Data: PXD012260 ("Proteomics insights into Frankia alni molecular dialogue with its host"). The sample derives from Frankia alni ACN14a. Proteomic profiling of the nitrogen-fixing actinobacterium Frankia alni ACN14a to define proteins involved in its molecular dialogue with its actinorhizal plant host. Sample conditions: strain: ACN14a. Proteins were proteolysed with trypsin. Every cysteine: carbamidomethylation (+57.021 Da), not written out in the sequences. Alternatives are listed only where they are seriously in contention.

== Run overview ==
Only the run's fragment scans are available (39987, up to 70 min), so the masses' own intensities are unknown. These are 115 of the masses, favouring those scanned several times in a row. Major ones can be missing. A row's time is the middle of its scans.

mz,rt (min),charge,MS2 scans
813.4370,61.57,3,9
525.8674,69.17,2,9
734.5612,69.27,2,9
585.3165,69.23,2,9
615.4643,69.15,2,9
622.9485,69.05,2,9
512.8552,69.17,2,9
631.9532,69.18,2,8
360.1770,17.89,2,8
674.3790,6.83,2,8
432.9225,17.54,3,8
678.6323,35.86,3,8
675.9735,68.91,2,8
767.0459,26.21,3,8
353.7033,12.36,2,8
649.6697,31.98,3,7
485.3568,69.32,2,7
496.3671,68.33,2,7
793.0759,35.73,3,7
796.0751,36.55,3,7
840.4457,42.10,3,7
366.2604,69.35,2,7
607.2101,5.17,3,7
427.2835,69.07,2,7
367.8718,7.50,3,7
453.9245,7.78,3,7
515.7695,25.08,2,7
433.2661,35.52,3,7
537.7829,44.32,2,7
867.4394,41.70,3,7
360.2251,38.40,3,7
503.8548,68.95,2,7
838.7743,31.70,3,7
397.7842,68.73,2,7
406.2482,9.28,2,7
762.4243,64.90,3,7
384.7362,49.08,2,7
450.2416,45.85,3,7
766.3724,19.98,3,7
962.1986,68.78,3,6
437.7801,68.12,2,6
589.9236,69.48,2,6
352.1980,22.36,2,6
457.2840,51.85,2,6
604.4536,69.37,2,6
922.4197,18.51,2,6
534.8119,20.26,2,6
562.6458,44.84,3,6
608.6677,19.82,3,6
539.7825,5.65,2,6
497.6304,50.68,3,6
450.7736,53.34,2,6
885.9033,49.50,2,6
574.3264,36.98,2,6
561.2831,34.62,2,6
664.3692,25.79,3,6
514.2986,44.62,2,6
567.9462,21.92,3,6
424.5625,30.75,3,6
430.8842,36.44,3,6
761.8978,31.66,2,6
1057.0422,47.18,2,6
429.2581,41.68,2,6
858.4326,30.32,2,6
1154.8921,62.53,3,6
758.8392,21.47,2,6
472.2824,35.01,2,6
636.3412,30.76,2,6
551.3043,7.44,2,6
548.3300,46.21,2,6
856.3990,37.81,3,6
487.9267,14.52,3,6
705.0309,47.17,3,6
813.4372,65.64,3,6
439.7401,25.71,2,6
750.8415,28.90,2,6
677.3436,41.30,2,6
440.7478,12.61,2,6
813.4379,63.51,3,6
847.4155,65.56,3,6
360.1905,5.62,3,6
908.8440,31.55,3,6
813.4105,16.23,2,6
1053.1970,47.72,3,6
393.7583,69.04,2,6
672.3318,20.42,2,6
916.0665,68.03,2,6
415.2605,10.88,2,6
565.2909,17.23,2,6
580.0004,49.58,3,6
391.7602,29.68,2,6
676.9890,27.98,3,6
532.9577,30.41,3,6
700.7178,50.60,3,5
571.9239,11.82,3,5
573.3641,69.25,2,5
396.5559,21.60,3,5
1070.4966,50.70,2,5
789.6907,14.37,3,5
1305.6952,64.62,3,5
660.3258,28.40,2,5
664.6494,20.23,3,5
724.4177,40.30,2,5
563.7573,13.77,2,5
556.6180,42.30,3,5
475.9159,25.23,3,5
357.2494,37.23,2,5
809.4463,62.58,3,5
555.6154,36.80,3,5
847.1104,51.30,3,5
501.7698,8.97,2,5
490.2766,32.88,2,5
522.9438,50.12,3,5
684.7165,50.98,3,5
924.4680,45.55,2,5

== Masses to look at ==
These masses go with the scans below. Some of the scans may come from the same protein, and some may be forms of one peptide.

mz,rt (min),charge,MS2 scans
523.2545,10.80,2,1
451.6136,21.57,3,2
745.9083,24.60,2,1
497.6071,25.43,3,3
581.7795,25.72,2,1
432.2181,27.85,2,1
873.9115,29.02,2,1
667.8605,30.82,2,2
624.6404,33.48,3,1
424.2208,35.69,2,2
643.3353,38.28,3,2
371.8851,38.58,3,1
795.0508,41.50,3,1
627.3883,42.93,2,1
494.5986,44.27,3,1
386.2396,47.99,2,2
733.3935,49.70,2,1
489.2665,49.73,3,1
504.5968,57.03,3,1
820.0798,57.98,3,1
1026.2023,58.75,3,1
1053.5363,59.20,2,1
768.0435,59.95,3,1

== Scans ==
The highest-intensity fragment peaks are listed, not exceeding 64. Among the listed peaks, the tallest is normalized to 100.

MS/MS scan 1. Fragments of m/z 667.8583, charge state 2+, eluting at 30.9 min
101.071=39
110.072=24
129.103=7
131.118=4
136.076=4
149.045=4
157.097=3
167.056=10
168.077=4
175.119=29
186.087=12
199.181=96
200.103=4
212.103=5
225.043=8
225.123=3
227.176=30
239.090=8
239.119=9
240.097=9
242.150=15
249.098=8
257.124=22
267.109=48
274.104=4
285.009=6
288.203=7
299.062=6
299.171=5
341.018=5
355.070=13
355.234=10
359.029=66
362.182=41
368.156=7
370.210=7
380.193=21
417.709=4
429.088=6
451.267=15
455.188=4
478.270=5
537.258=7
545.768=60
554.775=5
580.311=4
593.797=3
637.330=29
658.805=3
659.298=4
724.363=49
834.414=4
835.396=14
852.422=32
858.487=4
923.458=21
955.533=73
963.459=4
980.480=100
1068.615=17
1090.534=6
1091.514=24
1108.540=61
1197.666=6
Sequences that fit: {"IIQGAQSGEYLR": "99%"}
Protein: 2-oxoglutarate dehydrogenase, E1 component (SucA) (sucA, Q0RD67)
Peak assignments:
980.48 y9
199.18 a2
1108.54 y10
545.77 y10-H2O^2
724.36 y6
101.07 immonium Q
852.42 y7
227.18 b2
637.33 y5
175.12 y1
1091.51 y10-NH3
257.12 internal QGA
923.46 y8
242.15 internal IQ
451.27 y3
835.40 y7-NH3
186.09 internal QG
355.23 b3
288.20 y2
370.21 internal IQGA
1090.53 y10-H2O
299.17 internal IQG
554.78 y10^2
580.31 y4
200.10 internal AQ
963.46 y9-NH3
274.10 internal SGE
136.08 immonium Y
834.41 y7-H2O
417.71 y7-H2O^2
Probably mixed in: HEIPGGQLTNLR/2 at m/z 667.86, with b2 267.11, b3 380.19, y9 955.53, y10 1068.62, y11 1197.67

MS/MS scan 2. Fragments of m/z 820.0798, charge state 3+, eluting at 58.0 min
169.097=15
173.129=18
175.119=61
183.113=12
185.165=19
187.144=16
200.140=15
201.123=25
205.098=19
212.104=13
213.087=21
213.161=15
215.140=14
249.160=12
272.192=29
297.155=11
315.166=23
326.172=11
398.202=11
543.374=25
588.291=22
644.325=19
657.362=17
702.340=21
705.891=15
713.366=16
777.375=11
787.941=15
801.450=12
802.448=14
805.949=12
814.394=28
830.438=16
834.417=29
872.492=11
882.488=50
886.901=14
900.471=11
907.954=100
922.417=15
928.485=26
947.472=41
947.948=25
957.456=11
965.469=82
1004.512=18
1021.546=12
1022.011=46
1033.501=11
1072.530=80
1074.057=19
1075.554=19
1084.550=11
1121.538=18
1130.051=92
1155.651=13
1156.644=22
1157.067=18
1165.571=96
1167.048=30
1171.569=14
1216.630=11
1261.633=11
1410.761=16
Sequences that fit: {"KADTLDFNQFWAAYEDLVRR": "99%"}
Protein: 2-oxoglutarate dehydrogenase, E1 component (SucA) (sucA, Q0RD67)
Peak assignments:
907.95 y14^2
1165.57 y19^2
1130.05 y18^2
965.47 y15^2
1072.53 y17^2
175.12 y1
1022.01 y16^2
834.42 y13^2
272.19 y4^2
814.39 prec-NH3^3
543.37 y4
315.17 b3
185.17 internal LV-CO
644.33 b6
1075.55 y9-NH3
1121.54 y18-NH3^2
1004.51 y8-NH3
1157.07 y19-NH3^2
713.37 y11^2
187.14 internal TL-CO
200.14 b2
213.16 internal LV
215.14 internal TL
183.11 b2-NH3
1021.55 y8
777.38 y19^3
1261.63 y10-NH3
297.16 b3-H2O
398.20 b4-H2O
1033.50 b9

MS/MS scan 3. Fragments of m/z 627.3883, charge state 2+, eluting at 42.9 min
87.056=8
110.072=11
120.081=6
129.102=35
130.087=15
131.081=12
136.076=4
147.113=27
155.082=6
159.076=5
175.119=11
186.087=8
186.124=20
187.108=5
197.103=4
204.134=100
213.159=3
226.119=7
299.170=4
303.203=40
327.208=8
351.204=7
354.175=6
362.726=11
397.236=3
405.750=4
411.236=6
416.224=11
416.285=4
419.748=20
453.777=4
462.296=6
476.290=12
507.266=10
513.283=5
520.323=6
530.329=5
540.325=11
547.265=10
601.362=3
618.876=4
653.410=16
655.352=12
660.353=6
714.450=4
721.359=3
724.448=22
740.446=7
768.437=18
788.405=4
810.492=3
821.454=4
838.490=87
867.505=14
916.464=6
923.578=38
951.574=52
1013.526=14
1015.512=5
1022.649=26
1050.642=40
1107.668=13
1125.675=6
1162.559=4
Sequences that fit: {"GRLNVLANIVGK": "99%"}
Protein: 2-oxoglutarate dehydrogenase, E1 component (SucA) (sucA, Q0RD67)
Peak assignments:
204.13 y2
838.49 b8
951.57 b9
303.20 y3
1050.64 b10
923.58 a9
129.10 y1-H2O
147.11 y1
1022.65 a10
724.45 b7
186.12 y2-H2O
419.75 b8^2
653.41 b6
130.09 y1-NH3
1107.67 b11
476.29 b9^2
362.73 b7^2
540.33 b5
186.09 internal AN
87.06 immonium N
411.24 b8-NH3^2
187.11 y2-NH3
530.33 y5
299.17 internal LAN
416.29 y4
197.10 b2-NH3
714.45 y7
618.88 prec-NH3^2
810.49 a8
601.36 y6
213.16 internal VL

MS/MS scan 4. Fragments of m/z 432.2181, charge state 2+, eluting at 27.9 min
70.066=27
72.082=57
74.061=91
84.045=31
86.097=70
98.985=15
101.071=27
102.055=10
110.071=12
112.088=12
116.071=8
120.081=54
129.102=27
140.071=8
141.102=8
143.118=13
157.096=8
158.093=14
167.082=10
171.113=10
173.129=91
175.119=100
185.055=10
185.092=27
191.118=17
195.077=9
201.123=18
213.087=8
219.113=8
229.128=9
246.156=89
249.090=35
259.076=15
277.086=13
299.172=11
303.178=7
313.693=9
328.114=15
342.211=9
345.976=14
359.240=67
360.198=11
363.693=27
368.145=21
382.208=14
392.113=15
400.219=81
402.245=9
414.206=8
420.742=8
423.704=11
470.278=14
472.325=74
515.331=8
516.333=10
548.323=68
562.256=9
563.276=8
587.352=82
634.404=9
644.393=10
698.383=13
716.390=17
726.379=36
Sequences that fit: {"M(ox)EDLLAR": "50%", "M(ox)DELLAR": "25%"}
Peak assignments, assuming the first:
175.12 y1
246.16 y2
587.35 y5
400.22 prec-CH4SO^2
472.33 y4
86.10 immonium L/I
359.24 y3
249.09 a2
84.05 immonium E-H2O
716.39 y6
259.08 b2-H2O
328.11 b3-CH4SO
392.11 b3
158.09 y1-NH3
277.09 b2
698.38 y6-H2O
112.09 immonium R-NH3
423.70 prec-NH3^2
102.06 immonium E
342.21 y3-NH3
229.13 y2-NH3
213.09 b2-CH4SO

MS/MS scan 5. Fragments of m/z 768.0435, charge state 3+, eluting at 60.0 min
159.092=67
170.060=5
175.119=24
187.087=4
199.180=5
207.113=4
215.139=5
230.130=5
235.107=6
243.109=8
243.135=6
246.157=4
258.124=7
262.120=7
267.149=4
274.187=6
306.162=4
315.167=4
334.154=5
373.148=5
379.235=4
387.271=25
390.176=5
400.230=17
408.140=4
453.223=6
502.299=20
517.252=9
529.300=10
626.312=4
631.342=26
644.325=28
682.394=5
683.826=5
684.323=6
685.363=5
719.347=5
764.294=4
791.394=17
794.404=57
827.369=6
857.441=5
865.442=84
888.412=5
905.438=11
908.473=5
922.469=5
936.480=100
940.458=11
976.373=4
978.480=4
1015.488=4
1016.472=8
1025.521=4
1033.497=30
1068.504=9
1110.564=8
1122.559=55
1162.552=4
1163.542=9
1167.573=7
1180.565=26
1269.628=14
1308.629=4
Compared with scan 2, this peptide measures about 156.11 Da lighter. Shared peaks include scan 2's b3, b6, b9 and y1. Moved by the same mass: scan 2's y4 to 387.27 (y3 here), y8 to 865.44 (y7 here).
Sequences that fit: {"KADTLDFNQFWAAYEDLVR": "99%"}
Protein: 2-oxoglutarate dehydrogenase, E1 component (SucA) (sucA, Q0RD67)
Peak assignments:
936.48 y8
865.44 y7
159.09 immonium W
794.40 y6
1122.56 y9
1033.50 b9
644.33 b6
1180.57 b10
631.34 y5
387.27 y3
175.12 y1
502.30 y4
791.39 b7
1269.63 y10
905.44 b8
529.30 b5
517.25 b9^2
1163.54 b10-NH3
1016.47 b9-NH3
243.11 internal NQ
258.12 internal WA
262.12 internal FN
235.11 internal AY
274.19 y2
684.32 b11^2+i
453.22 b8^2
719.35 b12^2
215.14 internal TL
230.13 internal WA-CO
390.18 internal FNQ
683.83 b11^2
334.15 internal FW
888.41 b8-NH3
207.11 internal AY-CO
315.17 b3
408.14 internal YED
626.31 b6-H2O
1015.49 b9-H2O
1162.55 b10-H2O
306.16 internal FW-CO

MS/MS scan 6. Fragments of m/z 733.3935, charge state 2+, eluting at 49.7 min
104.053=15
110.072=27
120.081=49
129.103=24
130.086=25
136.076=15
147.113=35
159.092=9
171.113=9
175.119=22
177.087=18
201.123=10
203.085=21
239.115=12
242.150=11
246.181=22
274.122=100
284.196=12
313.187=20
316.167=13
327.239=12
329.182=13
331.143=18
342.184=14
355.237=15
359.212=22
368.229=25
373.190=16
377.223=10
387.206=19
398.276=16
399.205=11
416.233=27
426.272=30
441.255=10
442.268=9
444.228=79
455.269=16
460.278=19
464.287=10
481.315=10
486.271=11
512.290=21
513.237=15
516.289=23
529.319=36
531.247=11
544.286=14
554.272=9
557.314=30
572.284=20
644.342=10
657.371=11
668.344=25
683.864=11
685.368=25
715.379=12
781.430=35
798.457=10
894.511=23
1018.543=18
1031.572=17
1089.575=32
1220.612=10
Sequences that fit: {"VSFTHIIGYAMVK": "90%"}
Protein: 2-oxoglutarate dehydrogenase, E1 component (SucA) (sucA, Q0RD67)
Peak assignments:
120.08 immonium F
147.11 y1
781.43 y7
1089.58 b10
110.07 immonium H
685.37 b6
130.09 y1-NH3
668.34 y6
129.10 y1-H2O
894.51 y8
516.29 y9^2
359.21 y3-H2O
246.18 y2
572.28 b5
1018.54 b9
1031.57 y9
136.08 immonium Y
104.05 immonium M
544.29 a5
316.17 b3-H2O
284.20 internal IIG
683.86 y12^2
657.37 a6
798.46 b7
1220.61 b11
377.22 y3
554.27 b5-H2O

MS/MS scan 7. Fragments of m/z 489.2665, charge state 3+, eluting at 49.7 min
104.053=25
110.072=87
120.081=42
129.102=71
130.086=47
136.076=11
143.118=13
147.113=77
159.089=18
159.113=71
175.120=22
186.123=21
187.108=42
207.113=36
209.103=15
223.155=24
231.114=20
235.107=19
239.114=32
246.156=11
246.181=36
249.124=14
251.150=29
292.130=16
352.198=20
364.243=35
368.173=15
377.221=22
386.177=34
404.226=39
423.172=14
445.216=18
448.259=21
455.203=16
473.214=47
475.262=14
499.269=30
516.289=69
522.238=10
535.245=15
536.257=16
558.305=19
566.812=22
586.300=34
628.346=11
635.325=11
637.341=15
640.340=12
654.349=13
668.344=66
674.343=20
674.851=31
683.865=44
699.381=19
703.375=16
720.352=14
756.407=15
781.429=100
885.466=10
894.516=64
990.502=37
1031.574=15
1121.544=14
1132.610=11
The same neutral mass as scan 6, in a different charge state and at about the same time. The peaks in common include scan 6's y2, y3, y6, y7, y8, y9, y9^2 and y12^2.
Sequences that fit: {"VSFTHIIGYAMVK": "99%"}
Protein: 2-oxoglutarate dehydrogenase, E1 component (SucA) (sucA, Q0RD67)
Peak assignments:
781.43 y7
110.07 immonium H
147.11 y1
129.10 y1-H2O
159.11 a2
516.29 y9^2
668.34 y6
894.52 y8
130.09 y1-NH3
473.21 internal SFTH
683.87 y12^2
187.11 b2
120.08 immonium F
246.18 y2
207.11 internal SF-CO
239.11 internal TH
499.27 internal FTHI
251.15 internal HI
104.05 immonium M
223.16 internal HI-CO
377.22 y3
566.81 y10^2
448.26 y4
352.20 internal THI
231.11 internal FT-H2O
235.11 internal SF
558.31 y10-NH3^2
292.13 internal GYA
1031.57 y9
423.17 internal GYAM
249.12 internal FT
1132.61 y10
136.08 immonium Y

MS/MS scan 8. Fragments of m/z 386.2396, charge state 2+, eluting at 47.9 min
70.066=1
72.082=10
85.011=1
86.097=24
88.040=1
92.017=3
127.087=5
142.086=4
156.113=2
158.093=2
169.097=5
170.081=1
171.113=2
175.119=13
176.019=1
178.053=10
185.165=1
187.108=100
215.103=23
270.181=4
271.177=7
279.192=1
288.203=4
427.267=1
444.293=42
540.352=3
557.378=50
Sequences that fit: {"DVLGVLR": "98%"}
Protein: 2-oxoglutarate dehydrogenase, E1 component (SucA) (sucA, Q0RD67)
Peak assignments:
187.11 a2
557.38 y5
444.29 y4
86.10 immonium L/I
215.10 b2
175.12 y1
72.08 immonium V
271.18 y2-NH3
270.18 internal VLG
288.20 y2
540.35 y5-NH3
171.11 internal LG
158.09 y1-NH3
427.27 y4-NH3
279.19 y5^2
88.04 a1

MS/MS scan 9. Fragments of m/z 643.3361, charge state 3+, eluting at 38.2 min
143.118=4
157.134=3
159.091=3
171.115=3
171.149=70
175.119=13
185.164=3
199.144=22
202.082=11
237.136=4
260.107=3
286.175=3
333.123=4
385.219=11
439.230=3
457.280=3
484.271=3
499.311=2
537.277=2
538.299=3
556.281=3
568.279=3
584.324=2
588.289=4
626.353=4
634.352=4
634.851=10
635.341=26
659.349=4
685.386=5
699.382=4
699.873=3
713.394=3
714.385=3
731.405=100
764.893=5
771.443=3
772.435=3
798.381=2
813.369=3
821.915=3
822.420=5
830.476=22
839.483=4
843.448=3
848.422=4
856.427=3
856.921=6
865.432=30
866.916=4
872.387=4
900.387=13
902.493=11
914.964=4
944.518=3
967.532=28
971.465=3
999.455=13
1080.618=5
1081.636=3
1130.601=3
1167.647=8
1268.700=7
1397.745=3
Sequences that fit: {"VVSNMETSLHVPTATSVR": "99%"}
Protein: 2-oxoglutarate dehydrogenase, E1 component (SucA) (sucA, Q0RD67)
Peak assignments:
731.41 y7
171.15 a2
865.43 y16^2
967.53 y9
199.14 b2
830.48 y8
175.12 y1
202.08 internal SN
634.85 y12^2
1167.65 y11
1268.70 y12
856.92 y16-NH3^2
764.89 y14^2
1080.62 y10
822.42 y15^2+i
634.35 y6
237.14 internal HV
333.12 internal SNM
914.96 y17^2
856.43 y16-H2O^2
713.39 y7-H2O
484.27 y9^2
821.92 y15^2
714.39 y7-NH3
286.18 b3
1397.75 y13
439.23 internal TSLH
584.32 y11^2

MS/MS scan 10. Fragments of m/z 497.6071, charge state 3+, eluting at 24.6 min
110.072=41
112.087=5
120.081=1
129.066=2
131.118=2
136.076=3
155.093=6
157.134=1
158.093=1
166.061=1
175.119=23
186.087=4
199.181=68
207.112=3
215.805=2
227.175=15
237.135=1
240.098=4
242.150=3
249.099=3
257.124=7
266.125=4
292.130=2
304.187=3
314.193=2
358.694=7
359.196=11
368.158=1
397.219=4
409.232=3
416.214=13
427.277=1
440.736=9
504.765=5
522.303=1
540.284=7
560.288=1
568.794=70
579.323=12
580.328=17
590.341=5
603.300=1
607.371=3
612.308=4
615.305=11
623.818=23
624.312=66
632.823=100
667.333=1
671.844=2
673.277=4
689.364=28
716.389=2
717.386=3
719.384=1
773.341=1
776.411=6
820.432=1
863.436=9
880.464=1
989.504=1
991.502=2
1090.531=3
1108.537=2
Compared with scan 1, the neutral mass is about 156.10 Da heavier. Recurring here: that scan's b2 and y1. Moved by the same mass, divided by the ion's charge: scan 1's y3 to 607.37 (y4 here), y6 to 880.46 (y7 here), y10^2 to 632.82 (y11^2 here).
Sequences that fit: {"IIQGAQSGEYLRR": "99%"}
Protein: 2-oxoglutarate dehydrogenase, E1 component (SucA) (sucA, Q0RD67)
Peak assignments:
632.82 y11^2
568.79 y10^2
199.18 a2
624.31 y11-NH3^2
689.36 y12^2
623.82 y11-H2O^2
175.12 y1
227.18 b2
440.74 y7^2
863.44 y7-NH3
257.12 internal QGA
540.28 y9^2
776.41 y6-NH3
504.77 y8^2
590.34 y4-NH3
112.09 immonium R-NH3
186.09 internal QG
397.22 y6^2
242.15 internal IQ
304.19 y4^2
607.37 y4
136.08 immonium Y
129.07 internal GA
991.50 y8-NH3
314.19 y2-NH3
158.09 y1-NH3
719.38 y5-NH3
880.46 y7
427.28 y3-NH3

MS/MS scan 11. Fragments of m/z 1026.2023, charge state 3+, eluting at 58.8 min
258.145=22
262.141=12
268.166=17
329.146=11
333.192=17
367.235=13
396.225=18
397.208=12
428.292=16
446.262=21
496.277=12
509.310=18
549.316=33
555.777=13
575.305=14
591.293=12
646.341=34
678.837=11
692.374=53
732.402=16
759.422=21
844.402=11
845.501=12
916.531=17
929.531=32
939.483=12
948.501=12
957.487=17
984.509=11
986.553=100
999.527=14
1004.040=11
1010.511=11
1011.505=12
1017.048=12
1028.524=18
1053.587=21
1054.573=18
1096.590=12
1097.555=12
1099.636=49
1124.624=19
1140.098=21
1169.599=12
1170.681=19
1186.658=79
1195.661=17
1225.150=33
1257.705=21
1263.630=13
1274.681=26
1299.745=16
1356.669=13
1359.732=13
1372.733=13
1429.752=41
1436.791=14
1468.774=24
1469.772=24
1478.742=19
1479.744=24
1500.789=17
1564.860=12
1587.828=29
Sequences that fit: not identified
Some peaks fit a peptide that may have been co-isolated: EVETKEQIASTASISAGDSAIGGLIAEALDK/3 at m/z 1025.53, with y2 262.14, y4 446.26, y5 575.31, y6 646.34, y7 759.42, b7 844.40, y9 929.53, b8 957.49, y10 986.55, b9 1028.52, y11 1099.64, y12 1170.68, y13 1257.71, y14 1372.73, y15 1429.75, y16 1500.79, y17 1587.83

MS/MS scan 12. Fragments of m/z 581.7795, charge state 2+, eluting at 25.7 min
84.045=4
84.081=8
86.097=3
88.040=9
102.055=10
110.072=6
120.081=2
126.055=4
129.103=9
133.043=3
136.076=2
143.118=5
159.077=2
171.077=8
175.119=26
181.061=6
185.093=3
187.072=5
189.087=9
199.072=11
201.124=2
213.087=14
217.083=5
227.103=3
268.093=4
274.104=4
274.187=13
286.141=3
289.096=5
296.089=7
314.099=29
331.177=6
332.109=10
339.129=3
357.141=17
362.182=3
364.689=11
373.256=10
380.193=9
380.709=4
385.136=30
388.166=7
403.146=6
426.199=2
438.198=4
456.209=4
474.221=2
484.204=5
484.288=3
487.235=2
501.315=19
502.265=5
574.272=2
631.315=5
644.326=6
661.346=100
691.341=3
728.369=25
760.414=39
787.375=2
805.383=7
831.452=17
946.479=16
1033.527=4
Sequences that fit: {"ESDAVCQVVR": "99%"}
Protein: Ribosome-binding ATPase YchF (ychF, Q0RCR2)
Peak assignments:
661.35 y5
760.41 y6
385.14 b4-H2O
314.10 b3-H2O
175.12 y1
501.32 y4
831.45 y7
946.48 y8
274.19 y2
199.07 b2-H2O
373.26 y3
102.06 a1
332.11 b3
88.04 immonium D
189.09 a2
388.17 internal VCQ
331.18 y5^2
403.15 b4
187.07 internal DA
289.10 internal CQ
217.08 b2
484.20 b5-H2O
274.10 internal SDA
380.71 y6^2
84.05 immonium E-H2O
484.29 y4-NH3
286.14 internal DAV
133.04 immonium C(cam)
159.08 internal DA-CO
487.24 internal VCQV
Probably mixed in: ELHPDVNPDPEAQQR/3 at m/z 582.28, with b3 380.19, y5 631.32, b6 691.34, y6 728.37, b7 805.38

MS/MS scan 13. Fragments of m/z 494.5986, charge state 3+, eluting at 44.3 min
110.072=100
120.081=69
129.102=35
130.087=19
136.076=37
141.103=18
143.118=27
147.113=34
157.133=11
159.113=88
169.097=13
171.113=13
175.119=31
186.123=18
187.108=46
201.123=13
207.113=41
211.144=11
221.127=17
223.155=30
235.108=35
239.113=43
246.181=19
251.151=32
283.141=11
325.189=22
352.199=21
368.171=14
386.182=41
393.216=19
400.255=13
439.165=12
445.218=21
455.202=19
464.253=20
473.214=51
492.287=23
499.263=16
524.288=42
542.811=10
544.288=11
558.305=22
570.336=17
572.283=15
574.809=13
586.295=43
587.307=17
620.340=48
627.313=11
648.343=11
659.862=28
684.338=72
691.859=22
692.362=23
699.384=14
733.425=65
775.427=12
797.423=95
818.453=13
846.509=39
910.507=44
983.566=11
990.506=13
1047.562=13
Relative to scan 7, this peptide measures about 16.00 Da heavier. The peaks in common include that scan's b2, y1 and y2. Moved by the same mass: scan 7's y3 to 393.22, y4 to 464.25, y6 to 684.34, y7 to 797.42, y8 to 910.51.
Sequences that fit: {"VSFTHIIGYAM(ox)VK": "99%"}
Protein: 2-oxoglutarate dehydrogenase, E1 component (SucA) (sucA, Q0RD67)
Peak assignments:
110.07 immonium H
797.42 y7
159.11 a2
684.34 y6
120.08 immonium F
733.43 y7-CH4SO
473.21 internal SFTH
620.34 y6-CH4SO
187.11 b2
910.51 y8
239.11 internal TH
524.29 y9^2
207.11 internal SF-CO
386.18 internal FTH
846.51 y8-CH4SO
136.08 immonium Y
235.11 internal SF
129.10 y1-H2O
147.11 y1
251.15 internal HI
223.16 internal HI-CO
659.86 y12-CH4SO^2
143.12 internal IG-CO
692.36 y12^2+i
492.29 y9-CH4SO^2
691.86 y12^2
352.20 internal THI
464.25 y4
246.18 y2
130.09 y1-NH3
393.22 y3
499.26 internal FTHI
572.28 b5
368.17 internal FTH-H2O
169.10 b2-H2O
400.26 y4-CH4SO
574.81 y10^2
171.11 internal IG
1047.56 y9
439.17 internal GYAM(ox)
544.29 a5
648.34 y11^2
627.31 y5
983.57 y9-CH4SO
542.81 y10-CH4SO^2

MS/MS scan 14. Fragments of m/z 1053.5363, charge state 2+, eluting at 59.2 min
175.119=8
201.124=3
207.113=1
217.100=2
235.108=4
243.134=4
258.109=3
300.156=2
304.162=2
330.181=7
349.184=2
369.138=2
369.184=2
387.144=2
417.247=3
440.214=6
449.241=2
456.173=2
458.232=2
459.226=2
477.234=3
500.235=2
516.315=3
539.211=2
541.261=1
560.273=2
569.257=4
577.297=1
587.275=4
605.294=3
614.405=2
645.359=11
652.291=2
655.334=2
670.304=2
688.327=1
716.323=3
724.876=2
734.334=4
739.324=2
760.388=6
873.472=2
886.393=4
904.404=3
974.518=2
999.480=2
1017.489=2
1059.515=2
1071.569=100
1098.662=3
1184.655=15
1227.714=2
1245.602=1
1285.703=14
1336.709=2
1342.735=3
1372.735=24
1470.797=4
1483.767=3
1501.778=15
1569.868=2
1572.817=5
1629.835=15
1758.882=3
Sequences that fit: {"FSLEGAESTIPTLDEVLER": "99%"}
Protein: 2-oxoglutarate dehydrogenase, E1 component (SucA) (sucA, Q0RD67)
Peak assignments:
1071.57 y9
1372.74 y12
1501.78 y13
1184.66 y10
1629.84 y15
1285.70 y11
645.36 y5
175.12 y1
330.18 b3-H2O
760.39 y6
1572.82 y14
243.13 internal LE
734.33 b7
235.11 b2
1483.77 y13-H2O
1758.88 y16
417.25 y3
477.23 b4
258.11 internal EGA
605.29 b6
904.40 b9-H2O
516.32 y4
201.12 internal SL
716.32 b7-H2O
974.52 y8
300.16 internal LEG
1017.49 b10-H2O
873.47 y7
304.16 y2
449.24 a4
459.23 b4-H2O
217.10 b2-H2O
655.33 internal PTLDEV
577.30 a6
207.11 a2

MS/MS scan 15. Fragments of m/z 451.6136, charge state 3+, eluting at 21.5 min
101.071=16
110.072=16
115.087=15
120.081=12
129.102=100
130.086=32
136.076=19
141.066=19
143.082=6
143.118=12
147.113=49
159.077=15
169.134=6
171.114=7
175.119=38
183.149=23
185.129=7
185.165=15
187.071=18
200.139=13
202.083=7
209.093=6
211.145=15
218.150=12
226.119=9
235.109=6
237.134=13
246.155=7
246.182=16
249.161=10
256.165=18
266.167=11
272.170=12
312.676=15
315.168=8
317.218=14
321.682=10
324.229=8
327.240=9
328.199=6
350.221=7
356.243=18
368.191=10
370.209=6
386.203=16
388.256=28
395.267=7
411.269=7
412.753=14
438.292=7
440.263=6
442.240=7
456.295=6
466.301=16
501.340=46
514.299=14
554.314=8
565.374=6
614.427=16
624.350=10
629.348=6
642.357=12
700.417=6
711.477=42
Sequences that fit: {"ADKAKQPLLAAVK": "99%"}
Protein: Ribosome-binding ATPase YchF (ychF, Q0RCR2)
Peak assignments:
129.10 y1-H2O
147.11 y1
501.34 y5
711.48 y7
130.09 y1-NH3
388.26 y4
183.15 internal PL-CO
187.07 b2
356.24 y7^2
256.17 internal LAA
246.18 y2
386.20 b4
101.07 immonium Q
614.43 y6
466.30 internal PLLAA
211.15 internal PL
312.68 b6-H2O^2
159.08 a2
115.09 internal AA-CO
317.22 y3
514.30 b5
200.14 internal KA
143.12 internal AV-CO
642.36 b6
321.68 b6^2
368.19 b4-H2O
624.35 b6-H2O
226.12 internal QP
315.17 b3
324.23 internal PLL
185.13 internal LA
171.11 internal AV
395.27 internal PLLA
565.37 internal PLLAAV
143.08 internal AA
370.21 b7^2
328.20 internal AKQ
456.30 internal KAKQ

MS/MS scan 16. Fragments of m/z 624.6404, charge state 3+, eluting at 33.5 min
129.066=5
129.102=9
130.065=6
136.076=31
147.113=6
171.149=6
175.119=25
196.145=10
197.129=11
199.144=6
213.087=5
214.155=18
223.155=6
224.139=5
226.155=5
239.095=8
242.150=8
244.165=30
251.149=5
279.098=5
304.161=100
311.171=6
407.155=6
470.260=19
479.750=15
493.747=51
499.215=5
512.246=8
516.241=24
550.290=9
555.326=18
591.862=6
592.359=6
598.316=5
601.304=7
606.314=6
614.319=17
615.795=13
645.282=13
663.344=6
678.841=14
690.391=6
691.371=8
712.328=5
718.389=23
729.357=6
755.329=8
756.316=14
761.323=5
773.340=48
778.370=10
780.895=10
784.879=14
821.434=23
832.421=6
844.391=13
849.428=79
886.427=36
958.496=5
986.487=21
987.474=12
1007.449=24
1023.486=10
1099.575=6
Sequences that fit: {"RVGIEYMHIQEPDER": "99%"}
Protein: 2-oxoglutarate dehydrogenase, E1 component (SucA) (sucA, Q0RD67)
Peak assignments:
304.16 y2
849.43 b7
493.75 b8^2
773.34 y6
886.43 y7
136.08 immonium Y
175.12 y1
516.24 y4
718.39 b6
821.43 a7
986.49 b8
555.33 b5
614.32 b10^2
678.84 b11^2
784.88 b13^2
756.32 y6-NH3
645.28 y5
1023.49 y8
550.29 b9^2
512.25 y8^2
755.33 y6-H2O
1099.58 b9
690.39 a6
223.16 internal HI-CO
213.09 internal PD
499.22 y4-NH3
958.50 a8
251.15 internal HI
Probably mixed in: QIYDQMPEPK/2 at m/z 624.80, with y1 147.11, b2 242.15, y2 244.17, y4 470.26, y5 601.30, y6 729.36, y7 844.39, y8 1007.45

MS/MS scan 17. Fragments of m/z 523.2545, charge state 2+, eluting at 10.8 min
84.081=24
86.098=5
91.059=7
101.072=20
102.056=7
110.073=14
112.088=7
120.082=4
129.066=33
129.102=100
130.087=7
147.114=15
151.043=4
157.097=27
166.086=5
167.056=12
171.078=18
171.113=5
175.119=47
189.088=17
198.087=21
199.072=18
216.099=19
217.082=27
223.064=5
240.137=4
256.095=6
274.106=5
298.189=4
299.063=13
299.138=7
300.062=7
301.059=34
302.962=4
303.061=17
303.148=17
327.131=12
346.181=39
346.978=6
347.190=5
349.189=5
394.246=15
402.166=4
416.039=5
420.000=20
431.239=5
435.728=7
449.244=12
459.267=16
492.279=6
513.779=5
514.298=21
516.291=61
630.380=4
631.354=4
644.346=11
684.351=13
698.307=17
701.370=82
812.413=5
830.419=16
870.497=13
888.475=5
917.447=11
Sequences that fit: {"GASEGQGLGNR": "99%"}
Protein: Ribosome-binding ATPase YchF (ychF, Q0RCR2)
Peak assignments:
701.37 y7
516.29 y5
175.12 y1
346.18 y3
129.07 b2
217.08 internal SE
198.09 b3-H2O
101.07 a2
216.10 b3
199.07 internal SE-H2O
189.09 internal SE-CO
459.27 y4
830.42 y8
684.35 y7-NH3
327.13 b4-H2O
644.35 y6
917.45 y9
102.06 immonium E
112.09 immonium R-NH3
256.10 internal SEG-H2O
274.11 internal SEG
86.10 immonium L/I
171.11 internal GL
812.41 y8-H2O
402.17 b5

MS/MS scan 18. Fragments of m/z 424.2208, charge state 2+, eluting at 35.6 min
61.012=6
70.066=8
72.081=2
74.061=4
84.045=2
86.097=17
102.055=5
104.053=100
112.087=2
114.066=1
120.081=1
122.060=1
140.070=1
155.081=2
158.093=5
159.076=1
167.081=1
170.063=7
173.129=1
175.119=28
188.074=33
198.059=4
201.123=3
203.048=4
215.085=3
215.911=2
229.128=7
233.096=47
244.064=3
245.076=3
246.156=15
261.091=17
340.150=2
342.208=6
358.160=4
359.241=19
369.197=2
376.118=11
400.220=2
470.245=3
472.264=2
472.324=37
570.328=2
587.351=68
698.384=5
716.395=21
Sequences that fit: {"MEDLLAR": "75%"}
Peak assignments:
104.05 immonium M
587.35 y5
233.10 a2
472.32 y4
175.12 y1
716.40 y6
359.24 y3
86.10 immonium L/I
261.09 b2
246.16 y2
376.12 b3
229.13 y2-NH3
698.38 y6-H2O
158.09 y1-NH3
102.06 immonium E
358.16 internal EDL
245.08 internal ED
570.33 y5-NH3
112.09 immonium R-NH3
84.05 immonium E-H2O
340.15 internal EDL-H2O

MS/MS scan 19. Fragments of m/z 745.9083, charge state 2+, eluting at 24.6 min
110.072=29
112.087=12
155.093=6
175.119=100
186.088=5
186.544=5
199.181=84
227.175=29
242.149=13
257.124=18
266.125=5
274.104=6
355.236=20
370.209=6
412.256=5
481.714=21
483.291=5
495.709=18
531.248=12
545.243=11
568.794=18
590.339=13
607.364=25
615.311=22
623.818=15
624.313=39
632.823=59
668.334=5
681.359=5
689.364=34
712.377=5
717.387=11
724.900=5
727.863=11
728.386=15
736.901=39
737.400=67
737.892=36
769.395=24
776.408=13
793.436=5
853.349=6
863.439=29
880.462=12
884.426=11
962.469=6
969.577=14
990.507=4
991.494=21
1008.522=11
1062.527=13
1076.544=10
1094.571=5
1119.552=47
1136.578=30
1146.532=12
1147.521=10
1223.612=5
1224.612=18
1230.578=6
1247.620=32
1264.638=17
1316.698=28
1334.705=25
The same neutral mass as scan 10, at another charge and at about the same time. Recurring here: scan 10's b2, y1, y4, y7, y10^2, y11^2 and y12^2.
Sequences that fit: {"IIQGAQSGEYLRR": "99%"}
Protein: 2-oxoglutarate dehydrogenase, E1 component (SucA) (sucA, Q0RD67)
Peak assignments:
175.12 y1
199.18 a2
737.40 prec-NH3^2
632.82 y11^2
1119.55 y10-NH3
624.31 y11-NH3^2
736.90 prec-H2O^2
689.36 y12^2
1247.62 y11-NH3
1136.58 y10
227.18 b2
863.44 y7-NH3
1316.70 b12
607.36 y4
991.49 y8-NH3
355.24 b3
257.12 internal QGA
568.79 y10^2
1264.64 y11
623.82 y11-H2O^2
776.41 y6-NH3
1062.53 y9-NH3
590.34 y4-NH3
242.15 internal IQ
880.46 y7
112.09 immonium R-NH3
1008.52 y8
370.21 internal IQGA
274.10 internal SGE
186.09 internal QG
412.26 b4
483.29 b5
793.44 y6
681.36 b7-NH3
990.51 y8-H2O

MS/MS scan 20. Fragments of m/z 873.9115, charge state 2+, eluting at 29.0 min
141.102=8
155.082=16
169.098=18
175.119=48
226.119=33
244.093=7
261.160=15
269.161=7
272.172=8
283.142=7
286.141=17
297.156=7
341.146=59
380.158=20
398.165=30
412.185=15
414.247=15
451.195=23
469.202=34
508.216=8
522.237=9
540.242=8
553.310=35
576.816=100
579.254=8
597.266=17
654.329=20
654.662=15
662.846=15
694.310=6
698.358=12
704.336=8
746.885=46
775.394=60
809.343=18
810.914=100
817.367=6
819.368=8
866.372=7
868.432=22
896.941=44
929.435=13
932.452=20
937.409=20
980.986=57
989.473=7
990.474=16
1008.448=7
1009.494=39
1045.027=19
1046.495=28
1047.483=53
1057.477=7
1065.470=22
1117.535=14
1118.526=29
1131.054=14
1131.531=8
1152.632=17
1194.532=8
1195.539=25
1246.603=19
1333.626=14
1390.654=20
Sequences that fit: not identified

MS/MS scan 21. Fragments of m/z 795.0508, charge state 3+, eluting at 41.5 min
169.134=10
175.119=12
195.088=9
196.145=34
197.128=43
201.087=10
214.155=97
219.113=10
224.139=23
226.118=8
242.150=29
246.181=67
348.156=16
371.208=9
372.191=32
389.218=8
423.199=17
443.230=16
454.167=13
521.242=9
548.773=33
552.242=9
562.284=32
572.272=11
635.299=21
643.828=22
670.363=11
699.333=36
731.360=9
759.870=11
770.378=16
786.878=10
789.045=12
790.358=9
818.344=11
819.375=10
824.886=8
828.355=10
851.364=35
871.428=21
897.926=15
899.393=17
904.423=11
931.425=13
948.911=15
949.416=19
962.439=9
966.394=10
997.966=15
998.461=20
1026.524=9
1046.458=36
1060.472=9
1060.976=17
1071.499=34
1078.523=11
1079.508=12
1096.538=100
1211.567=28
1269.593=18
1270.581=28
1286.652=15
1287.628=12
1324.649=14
Sequences that fit: {"QIFAEFEGHLDPQTAHGSGDVK": "99%"}
Protein: 2-oxoglutarate dehydrogenase, E1 component (SucA) (sucA, Q0RD67)
Peak assignments:
1096.54 y11
214.16 a2
246.18 y2
1071.50 y20^2
548.77 y11^2
372.19 b3-NH3
562.28 y6
242.15 b2
1270.58 b11-NH3
1211.57 y12
224.14 b2-H2O
871.43 y9
635.30 b11-H2O^2
998.46 y19^2+i
1269.59 b11-H2O
1060.98 b20-NH3^2
423.20 internal GHLD
348.16 internal FAE
443.23 b4-NH3
770.38 y8
997.97 y19^2
897.93 y17^2
1324.65 y13
931.43 b17-NH3^2
789.05 prec-H2O^3
1079.51 y11-NH3
759.87 y15^2
904.42 b8-H2O
1078.52 y11-H2O
572.27 b5-NH3
219.11 internal FA
201.09 internal AE
962.44 y18^2
1060.47 b20-H2O^2
371.21 b3-H2O
521.24 b9-H2O^2
731.36 y14^2
195.09 internal GH
226.12 internal PQ
389.22 b3

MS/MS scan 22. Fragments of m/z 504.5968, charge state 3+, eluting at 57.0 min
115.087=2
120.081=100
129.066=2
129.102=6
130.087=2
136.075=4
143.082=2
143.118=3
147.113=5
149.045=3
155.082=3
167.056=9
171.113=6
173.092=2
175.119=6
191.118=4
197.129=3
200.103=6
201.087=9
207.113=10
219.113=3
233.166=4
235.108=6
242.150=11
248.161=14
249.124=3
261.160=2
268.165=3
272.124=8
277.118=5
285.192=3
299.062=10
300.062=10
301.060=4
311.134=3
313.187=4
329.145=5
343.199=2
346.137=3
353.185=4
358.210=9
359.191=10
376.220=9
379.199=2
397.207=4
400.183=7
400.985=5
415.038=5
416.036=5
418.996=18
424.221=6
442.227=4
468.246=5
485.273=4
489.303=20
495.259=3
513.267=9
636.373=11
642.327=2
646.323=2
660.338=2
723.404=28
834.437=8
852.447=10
Sequences that fit: {"LGAAEAFESFLQTK": "99%"}
Protein: 2-oxoglutarate dehydrogenase, E1 component (SucA) (sucA, Q0RD67)
Peak assignments:
120.08 immonium F
723.40 y6
489.30 y4
248.16 y2
242.15 b3
636.37 y5
852.45 y7
359.19 y3-NH3
207.11 internal SF-CO
358.21 y3-H2O
201.09 internal AE
376.22 y3
513.27 b6
272.12 internal AAE
834.44 y7-H2O
235.11 internal SF
171.11 b2
424.22 b5-H2O
129.10 y1-H2O
200.10 internal GAA
147.11 y1
277.12 internal FE
329.15 internal GAAE
313.19 b4
233.17 internal FL-CO
191.12 internal AF-CO
442.23 b5
485.27 a6
143.12 a2
495.26 b6-H2O
219.11 internal AF
285.19 a4
249.12 internal FE-CO
130.09 y1-NH3
660.34 b7
143.08 internal AA
343.20 internal LQT
173.09 internal AE-CO
115.09 internal AA-CO
261.16 internal FL
129.07 internal GA
642.33 b7-H2O

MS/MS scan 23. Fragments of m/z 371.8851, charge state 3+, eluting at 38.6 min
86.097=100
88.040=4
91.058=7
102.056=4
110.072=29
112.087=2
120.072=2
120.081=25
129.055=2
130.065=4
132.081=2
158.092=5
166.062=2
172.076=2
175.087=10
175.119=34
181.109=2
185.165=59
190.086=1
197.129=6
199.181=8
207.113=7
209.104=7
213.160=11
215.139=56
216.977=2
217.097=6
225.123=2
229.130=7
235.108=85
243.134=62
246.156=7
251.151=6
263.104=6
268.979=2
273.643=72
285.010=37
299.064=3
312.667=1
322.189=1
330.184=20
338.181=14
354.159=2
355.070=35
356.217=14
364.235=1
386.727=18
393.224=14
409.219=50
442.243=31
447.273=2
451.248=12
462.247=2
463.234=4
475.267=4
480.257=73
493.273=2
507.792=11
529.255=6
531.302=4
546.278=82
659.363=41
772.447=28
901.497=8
Sequences that fit: {"VLELIHAYR": "99%"}
Protein: 2-oxoglutarate dehydrogenase, E1 component (SucA) (sucA, Q0RD67)
Peak assignments:
86.10 immonium L/I
235.11 internal AY
546.28 y4
273.64 y4^2
243.13 internal LE
185.17 a2
215.14 internal LE-CO
409.22 y3
659.36 y5
175.12 y1
442.24 y7-H2O^2
110.07 immonium H
772.45 y6
330.18 y5^2
386.73 y6^2
356.22 internal LEL
338.18 y2
451.25 y7^2
507.79 y8^2
213.16 b2
901.50 y7
209.10 internal HA
207.11 internal AY-CO
529.26 y4-NH3
251.15 internal IH
158.09 y1-NH3
102.06 immonium E
225.12 internal LE-H2O
112.09 immonium R-NH3
181.11 internal HA-CO
364.24 internal LIH
322.19 internal IHA

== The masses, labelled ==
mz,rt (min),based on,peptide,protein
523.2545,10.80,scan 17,GASEGQGLGNR,ychF
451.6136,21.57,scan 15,ADKAKQPLLAAVK,ychF
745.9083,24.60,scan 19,IIQGAQSGEYLRR,sucA
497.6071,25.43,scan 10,IIQGAQSGEYLRR,sucA
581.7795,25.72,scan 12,ESDAVCQVVR,ychF
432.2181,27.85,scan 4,M(ox)EDLLAR (only a guess),-
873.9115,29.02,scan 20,unlabelled,-
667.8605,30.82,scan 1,IIQGAQSGEYLR,sucA
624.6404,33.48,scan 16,RVGIEYMHIQEPDER,sucA
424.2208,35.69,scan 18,MEDLLAR (uncertain),-
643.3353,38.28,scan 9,VVSNMETSLHVPTATSVR,sucA
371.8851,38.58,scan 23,VLELIHAYR,sucA
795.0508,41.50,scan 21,QIFAEFEGHLDPQTAHGSGDVK,sucA
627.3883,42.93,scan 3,GRLNVLANIVGK,sucA
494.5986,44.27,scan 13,VSFTHIIGYAM(ox)VK,sucA
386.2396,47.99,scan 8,DVLGVLR,sucA
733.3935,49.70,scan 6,VSFTHIIGYAMVK,sucA
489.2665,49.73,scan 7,VSFTHIIGYAMVK,sucA
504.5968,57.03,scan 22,LGAAEAFESFLQTK,sucA
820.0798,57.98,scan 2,KADTLDFNQFWAAYEDLVRR,sucA
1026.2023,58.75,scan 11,unlabelled,-
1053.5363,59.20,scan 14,FSLEGAESTIPTLDEVLER,sucA
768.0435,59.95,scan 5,KADTLDFNQFWAAYEDLVR,sucA

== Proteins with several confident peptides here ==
- Scans 1, 2, 3, 5, 6, 7, 8, 9, 10, 13, 14, 16, 19, 21, 22 and 23: 13 peptides of 2-oxoglutarate dehydrogenase, E1 component (SucA) (sucA, Q0RD67). These scans cover residues 175-192, 218-230, 280-299, 378-390, 436-444, 497-503, 509-523, 549-562, 569-587, 604-615 and 619-640 of its 1288 residues.
- Scans 12, 15 and 17: 3 peptides of Ribosome-binding ATPase YchF (ychF, Q0RCR2). These scans cover residues 79-89, 96-105 and 153-165 of its 358 residues.